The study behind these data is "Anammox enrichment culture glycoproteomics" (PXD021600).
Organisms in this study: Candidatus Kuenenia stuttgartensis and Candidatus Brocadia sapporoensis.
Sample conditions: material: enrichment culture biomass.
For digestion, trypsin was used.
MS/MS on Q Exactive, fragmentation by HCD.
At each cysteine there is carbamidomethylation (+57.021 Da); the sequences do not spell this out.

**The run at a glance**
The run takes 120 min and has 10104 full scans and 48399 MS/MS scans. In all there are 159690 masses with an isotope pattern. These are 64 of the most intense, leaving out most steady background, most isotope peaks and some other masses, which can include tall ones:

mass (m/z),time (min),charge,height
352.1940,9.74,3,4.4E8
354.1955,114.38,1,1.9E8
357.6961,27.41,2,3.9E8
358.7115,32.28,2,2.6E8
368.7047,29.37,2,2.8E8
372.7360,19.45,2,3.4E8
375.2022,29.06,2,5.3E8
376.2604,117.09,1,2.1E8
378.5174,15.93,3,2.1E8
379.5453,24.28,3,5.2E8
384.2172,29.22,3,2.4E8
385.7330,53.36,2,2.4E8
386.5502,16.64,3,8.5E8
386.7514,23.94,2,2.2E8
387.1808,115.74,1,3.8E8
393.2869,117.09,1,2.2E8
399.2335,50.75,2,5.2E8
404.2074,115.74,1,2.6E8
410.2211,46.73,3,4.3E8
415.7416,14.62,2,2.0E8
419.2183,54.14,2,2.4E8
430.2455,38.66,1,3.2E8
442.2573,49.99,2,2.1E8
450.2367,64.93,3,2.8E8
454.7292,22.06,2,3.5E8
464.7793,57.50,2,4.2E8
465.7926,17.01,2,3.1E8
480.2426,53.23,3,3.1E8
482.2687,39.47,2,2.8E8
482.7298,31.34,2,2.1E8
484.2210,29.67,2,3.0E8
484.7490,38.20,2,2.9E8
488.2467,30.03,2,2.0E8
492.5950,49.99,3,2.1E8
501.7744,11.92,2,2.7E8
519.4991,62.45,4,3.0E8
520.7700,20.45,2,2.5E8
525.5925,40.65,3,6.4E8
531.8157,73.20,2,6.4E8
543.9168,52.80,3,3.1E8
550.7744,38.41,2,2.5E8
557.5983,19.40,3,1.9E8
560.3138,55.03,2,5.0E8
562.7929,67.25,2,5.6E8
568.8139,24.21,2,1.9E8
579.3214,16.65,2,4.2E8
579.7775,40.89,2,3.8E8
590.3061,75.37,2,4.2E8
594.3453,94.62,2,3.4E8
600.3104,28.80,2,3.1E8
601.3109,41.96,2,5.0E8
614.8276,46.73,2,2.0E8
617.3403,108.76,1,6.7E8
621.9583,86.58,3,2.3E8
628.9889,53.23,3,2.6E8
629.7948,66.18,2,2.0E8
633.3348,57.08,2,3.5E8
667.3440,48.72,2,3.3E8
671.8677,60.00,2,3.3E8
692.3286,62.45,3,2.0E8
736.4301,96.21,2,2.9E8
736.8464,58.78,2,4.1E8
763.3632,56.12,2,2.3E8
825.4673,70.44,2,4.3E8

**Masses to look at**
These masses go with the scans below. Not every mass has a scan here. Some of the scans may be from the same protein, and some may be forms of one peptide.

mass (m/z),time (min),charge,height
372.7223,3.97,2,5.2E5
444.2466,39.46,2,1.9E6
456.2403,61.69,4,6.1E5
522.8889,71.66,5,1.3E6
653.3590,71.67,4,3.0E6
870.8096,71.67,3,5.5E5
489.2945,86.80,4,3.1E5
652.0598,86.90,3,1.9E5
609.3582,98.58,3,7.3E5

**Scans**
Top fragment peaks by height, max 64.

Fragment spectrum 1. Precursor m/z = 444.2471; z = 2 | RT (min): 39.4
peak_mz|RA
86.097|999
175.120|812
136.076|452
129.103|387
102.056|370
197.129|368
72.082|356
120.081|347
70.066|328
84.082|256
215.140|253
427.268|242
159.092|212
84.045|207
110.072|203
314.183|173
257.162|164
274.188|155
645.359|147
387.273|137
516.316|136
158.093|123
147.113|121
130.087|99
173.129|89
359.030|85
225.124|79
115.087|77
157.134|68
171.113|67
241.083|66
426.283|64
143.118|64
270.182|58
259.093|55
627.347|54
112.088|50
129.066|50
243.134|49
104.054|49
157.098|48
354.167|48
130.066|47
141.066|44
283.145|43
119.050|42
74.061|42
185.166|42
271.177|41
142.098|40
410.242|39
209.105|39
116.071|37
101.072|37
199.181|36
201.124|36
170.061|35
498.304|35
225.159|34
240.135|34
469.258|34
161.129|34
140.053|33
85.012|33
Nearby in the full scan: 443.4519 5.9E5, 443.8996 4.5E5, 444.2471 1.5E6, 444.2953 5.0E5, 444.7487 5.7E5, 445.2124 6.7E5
Candidate peptides:
1. ELEELVR, probability 90%
2. ELEEIVR, probability 10%
These differ only by I and L, which have the same mass.
Ions assigned, assuming the first: imm(L/I) = 86.097, y1 = 175.120, a1 = 102.056, imm(V) = 72.082, a2 = 215.140, imm(E-H2O) = 84.045, y2-NH3 = 257.162, y2 = 274.188, y5 = 645.359, y3 = 387.273, y4 = 516.316, y1-NH3 = 158.093, b2-H2O = 225.124, internal EE-H2O = 241.083, internal EE = 259.093, y5-H2O = 627.347, imm(R-NH3) = 112.088, b2 = 243.134, b3-H2O = 354.167, y4-H2O = 498.304

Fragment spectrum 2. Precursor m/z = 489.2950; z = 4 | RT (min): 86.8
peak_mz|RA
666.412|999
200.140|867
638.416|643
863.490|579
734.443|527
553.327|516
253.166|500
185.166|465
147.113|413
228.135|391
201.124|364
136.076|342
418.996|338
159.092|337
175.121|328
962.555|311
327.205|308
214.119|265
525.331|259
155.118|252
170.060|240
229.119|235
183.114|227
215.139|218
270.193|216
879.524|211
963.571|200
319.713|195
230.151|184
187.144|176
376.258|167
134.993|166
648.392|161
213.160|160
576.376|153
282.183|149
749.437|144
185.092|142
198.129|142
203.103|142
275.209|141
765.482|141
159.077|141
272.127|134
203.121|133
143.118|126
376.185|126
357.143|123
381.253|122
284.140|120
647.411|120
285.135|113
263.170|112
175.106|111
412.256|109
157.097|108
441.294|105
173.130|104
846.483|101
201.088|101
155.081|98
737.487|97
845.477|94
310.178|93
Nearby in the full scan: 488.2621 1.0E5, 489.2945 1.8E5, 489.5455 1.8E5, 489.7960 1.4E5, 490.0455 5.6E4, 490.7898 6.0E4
Candidate peptides:
1. LRPWLVNLVESASITKK, probability 99%
Ions assigned: b5 = 666.412, a5 = 638.416, y8 = 863.490, y7 = 734.443, b4 = 553.327, b2-NH3 = 253.166, y1 = 147.113, imm(W) = 159.092, b3-H2O^2 = 175.121, y9 = 962.555, internal LVN = 327.205, a4 = 525.331, b2 = 270.193, b7 = 879.524, y3 = 376.258, y5 = 576.376, y2 = 275.209, b6 = 765.482, y6 = 647.411, y8-H2O iso1 = 846.483, a6 = 737.487, y8-H2O = 845.477

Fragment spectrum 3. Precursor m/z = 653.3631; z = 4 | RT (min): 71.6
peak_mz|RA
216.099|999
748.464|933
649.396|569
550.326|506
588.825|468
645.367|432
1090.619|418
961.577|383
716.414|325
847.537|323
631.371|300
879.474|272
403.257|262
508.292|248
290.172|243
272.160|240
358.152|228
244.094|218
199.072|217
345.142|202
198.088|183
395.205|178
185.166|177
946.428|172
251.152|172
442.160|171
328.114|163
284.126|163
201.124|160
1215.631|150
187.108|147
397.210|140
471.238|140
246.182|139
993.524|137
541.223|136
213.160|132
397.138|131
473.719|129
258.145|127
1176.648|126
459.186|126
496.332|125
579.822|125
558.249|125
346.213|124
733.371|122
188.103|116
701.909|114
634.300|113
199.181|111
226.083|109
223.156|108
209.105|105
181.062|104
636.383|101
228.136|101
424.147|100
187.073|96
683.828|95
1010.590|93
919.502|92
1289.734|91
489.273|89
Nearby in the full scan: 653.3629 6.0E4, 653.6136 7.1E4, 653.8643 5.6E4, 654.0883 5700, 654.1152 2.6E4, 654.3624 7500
Candidate peptides:
1. SVAHLKPGELSGIINTNYGYHIVK, probability 90%
Ions assigned: b12^2 = 588.825, b13^2 = 645.367, y6 = 716.414, y7 = 879.474, b5 = 508.292, internal GYH = 358.152, b4 = 395.205, internal PGE = 284.126, b2 = 187.108, internal PGEL = 397.210, internal GYHI = 471.238, y2 = 246.182, y8 = 993.524, b3 = 258.145, b12 = 1176.648, y4 = 496.332, b12-H2O^2 = 579.822, b14^2 = 701.909, b6 = 636.383, b9 = 919.502, b13 = 1289.734

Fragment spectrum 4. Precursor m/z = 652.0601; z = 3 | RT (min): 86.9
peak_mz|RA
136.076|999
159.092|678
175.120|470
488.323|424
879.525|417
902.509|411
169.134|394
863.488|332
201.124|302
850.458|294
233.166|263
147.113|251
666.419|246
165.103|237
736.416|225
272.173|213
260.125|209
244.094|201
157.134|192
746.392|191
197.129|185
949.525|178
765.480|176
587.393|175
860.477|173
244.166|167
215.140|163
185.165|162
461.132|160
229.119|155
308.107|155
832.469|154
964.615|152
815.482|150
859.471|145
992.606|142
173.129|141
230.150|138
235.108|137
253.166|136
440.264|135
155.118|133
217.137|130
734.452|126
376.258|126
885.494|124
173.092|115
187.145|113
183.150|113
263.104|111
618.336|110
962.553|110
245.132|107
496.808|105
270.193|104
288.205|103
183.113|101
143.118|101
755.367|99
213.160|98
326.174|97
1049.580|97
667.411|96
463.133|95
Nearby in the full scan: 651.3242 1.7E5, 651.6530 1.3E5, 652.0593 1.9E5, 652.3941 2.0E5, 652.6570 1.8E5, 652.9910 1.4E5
Same neutral mass as scan 2, at another charge and at about the same time. The peaks in common include scan 2's b5, b6, b7, y1, y3, y7, y8 and y9.
Candidate peptides:
1. LRPWLVNLVESASITKK, probability 99%
Ions assigned: imm(W) = 159.092, b3-H2O^2 = 175.120, b7 = 879.525, y8 = 863.488, y1 = 147.113, b5 = 666.419, b6 = 765.480, a8 = 964.615, b8 = 992.606, b2-NH3 = 253.166, b7^2 = 440.264, y7 = 734.452, y3 = 376.258, y9 = 962.553, b8^2 = 496.808, b2 = 270.193

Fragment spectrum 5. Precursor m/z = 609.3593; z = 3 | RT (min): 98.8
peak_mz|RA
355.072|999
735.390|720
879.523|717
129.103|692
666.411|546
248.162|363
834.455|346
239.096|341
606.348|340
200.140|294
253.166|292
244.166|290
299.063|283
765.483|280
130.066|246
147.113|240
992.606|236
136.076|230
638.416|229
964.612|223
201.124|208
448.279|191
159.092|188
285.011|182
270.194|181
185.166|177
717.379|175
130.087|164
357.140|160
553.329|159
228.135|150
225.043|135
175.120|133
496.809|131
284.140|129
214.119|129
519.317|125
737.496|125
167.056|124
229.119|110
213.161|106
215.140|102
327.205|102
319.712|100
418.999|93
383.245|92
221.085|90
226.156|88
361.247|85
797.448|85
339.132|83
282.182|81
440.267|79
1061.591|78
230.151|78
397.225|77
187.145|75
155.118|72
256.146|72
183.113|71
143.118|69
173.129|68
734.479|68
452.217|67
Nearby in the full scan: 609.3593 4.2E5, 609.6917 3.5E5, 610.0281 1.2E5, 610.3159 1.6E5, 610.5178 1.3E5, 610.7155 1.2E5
Relative to scan 2, the neutral mass is about 128.09 Da lighter. The peaks in common include that scan's b2, b4, b5, b6, b7 and y1. Moved by the same mass: that scan's y3 to 248.162 (y2 here), y5 to 448.279 (y4 here), y6 to 519.317 (y5 here), y7 to 606.348 (y6 here), y8 to 735.390 (y7 here).
Candidate peptides:
1. LRPWLVNLVESASITK, probability 99%
Ions assigned: y7 = 735.390, b7 = 879.523, y1-H2O = 129.103, b5 = 666.411, y2 = 248.162, y8 = 834.455, y6 = 606.348, internal NL-CO = 200.140, b2-NH3 = 253.166, b6 = 765.483, y1 = 147.113, b8 = 992.606, a5 = 638.416, a8 = 964.612, internal SI = 201.124, y4 = 448.279, imm(W) = 159.092, b2 = 270.194, internal LV-CO = 185.166, y7-H2O = 717.379, y1-NH3 = 130.087, b4 = 553.329, internal NL = 228.135, b3-H2O^2 = 175.120, b8^2 = 496.809, internal PW = 284.140, internal VN = 214.119, y5 = 519.317, internal VE = 229.119, internal LV = 213.161, internal IT = 215.140, internal LVN = 327.205, b6^2 = 383.245, y3 = 361.247, b7^2 = 440.267, y10 = 1061.591, y2-H2O = 230.151, internal PWL = 397.225, internal IT-CO = 187.145, internal PW-CO = 256.146, internal SI-H2O = 183.113, internal SI-CO = 173.129

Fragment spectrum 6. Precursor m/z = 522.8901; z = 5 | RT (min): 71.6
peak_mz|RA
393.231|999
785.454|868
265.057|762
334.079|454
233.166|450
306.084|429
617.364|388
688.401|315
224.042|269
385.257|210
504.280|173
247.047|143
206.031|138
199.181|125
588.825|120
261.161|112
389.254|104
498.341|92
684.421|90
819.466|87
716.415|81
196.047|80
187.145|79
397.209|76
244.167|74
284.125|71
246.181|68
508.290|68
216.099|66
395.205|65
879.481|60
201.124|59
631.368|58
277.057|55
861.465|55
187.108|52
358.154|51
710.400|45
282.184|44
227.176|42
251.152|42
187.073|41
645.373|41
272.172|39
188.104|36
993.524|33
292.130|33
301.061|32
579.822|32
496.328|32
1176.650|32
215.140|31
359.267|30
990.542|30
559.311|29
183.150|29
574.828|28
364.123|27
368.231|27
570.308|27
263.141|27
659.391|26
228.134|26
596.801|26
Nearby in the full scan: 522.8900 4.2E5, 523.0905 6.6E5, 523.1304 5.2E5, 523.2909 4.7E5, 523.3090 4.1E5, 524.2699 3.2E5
Same neutral mass as scan 3, at another charge and at about the same time. The peaks in common include scan 3's b12, b12^2, b13^2, y2, y4, y6, y7 and y8.
Candidate peptides:
1. SVAHLKPGELSGIINTNYGYHIVK, probability 90%
Ions assigned: b12^2 = 588.825, y6 = 716.415, y2 = 246.181, b5 = 508.290, b4 = 395.205, y7 = 879.481, b2 = 187.108, b13^2 = 645.373, y8 = 993.524, b12-H2O^2 = 579.822, y4 = 496.328, b12 = 1176.650, y3 = 359.267, y5 = 659.391

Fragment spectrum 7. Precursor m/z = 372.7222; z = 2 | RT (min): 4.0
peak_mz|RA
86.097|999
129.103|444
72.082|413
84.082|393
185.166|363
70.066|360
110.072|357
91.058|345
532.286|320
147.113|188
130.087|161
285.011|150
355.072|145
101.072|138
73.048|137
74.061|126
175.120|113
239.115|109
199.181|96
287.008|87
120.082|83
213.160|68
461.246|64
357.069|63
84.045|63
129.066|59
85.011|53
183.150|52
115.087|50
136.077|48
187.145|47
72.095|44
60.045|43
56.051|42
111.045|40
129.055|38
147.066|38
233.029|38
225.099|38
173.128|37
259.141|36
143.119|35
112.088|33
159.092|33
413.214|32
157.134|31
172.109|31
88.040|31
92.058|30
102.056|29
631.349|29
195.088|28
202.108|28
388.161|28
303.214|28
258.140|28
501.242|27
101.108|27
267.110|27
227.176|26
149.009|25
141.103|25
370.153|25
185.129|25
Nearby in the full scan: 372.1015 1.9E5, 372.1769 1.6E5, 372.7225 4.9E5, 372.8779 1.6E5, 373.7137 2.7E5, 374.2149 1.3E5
Candidate peptides: none found

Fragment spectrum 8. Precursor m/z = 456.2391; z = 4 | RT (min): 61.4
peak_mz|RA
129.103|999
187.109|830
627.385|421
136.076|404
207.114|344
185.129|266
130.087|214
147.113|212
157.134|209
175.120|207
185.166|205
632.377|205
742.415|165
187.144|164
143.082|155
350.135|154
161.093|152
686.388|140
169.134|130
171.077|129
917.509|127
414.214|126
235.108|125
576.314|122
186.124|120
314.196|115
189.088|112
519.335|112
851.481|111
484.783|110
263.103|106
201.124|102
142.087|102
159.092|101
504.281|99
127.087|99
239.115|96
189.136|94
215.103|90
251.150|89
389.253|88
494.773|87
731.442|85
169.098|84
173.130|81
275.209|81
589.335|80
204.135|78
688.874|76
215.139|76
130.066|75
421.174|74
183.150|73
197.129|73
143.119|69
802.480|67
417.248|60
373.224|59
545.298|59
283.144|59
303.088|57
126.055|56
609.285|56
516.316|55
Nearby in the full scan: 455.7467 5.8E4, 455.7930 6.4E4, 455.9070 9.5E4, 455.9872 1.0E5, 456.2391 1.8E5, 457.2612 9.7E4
Candidate peptides:
1. STESDVITHFGQPFKK selected as M+1, probability 90%
Ions assigned: y1-H2O = 129.103, y1-NH3 = 130.087, y1 = 147.113, a2 = 161.093, b2-H2O = 171.077, b2 = 189.088, y4 = 519.335, y7 = 851.481, y8^2 = 494.773, y2 = 275.209, y9^2 = 545.298

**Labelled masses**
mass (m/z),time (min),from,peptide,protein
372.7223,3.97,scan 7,unknown,-
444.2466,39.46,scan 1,ELEELVR,psrA
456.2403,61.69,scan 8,STESDVITHFGQPFKK selected as M+1,Uncharacterized protein (Q1Q585)
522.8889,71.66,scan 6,SVAHLKPGELSGIINTNYGYHIVK,psrA
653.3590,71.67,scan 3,SVAHLKPGELSGIINTNYGYHIVK,psrA
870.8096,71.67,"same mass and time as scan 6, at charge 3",SVAHLKPGELSGIINTNYGYHIVK,psrA
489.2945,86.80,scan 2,LRPWLVNLVESASITKK,psrA
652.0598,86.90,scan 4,LRPWLVNLVESASITKK,psrA
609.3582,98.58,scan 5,LRPWLVNLVESASITK,psrA

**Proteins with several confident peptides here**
- Scans 1, 2, 3, 4, 5 and 6: 4 peptides of Peptidyl-prolyl cis-trans isomerase ppiD (psrA, Q1Q5X6, Kuenenia stuttgartiensis). These scans cover residues 243-266, 284-290 and 298-314 of its 318 residues.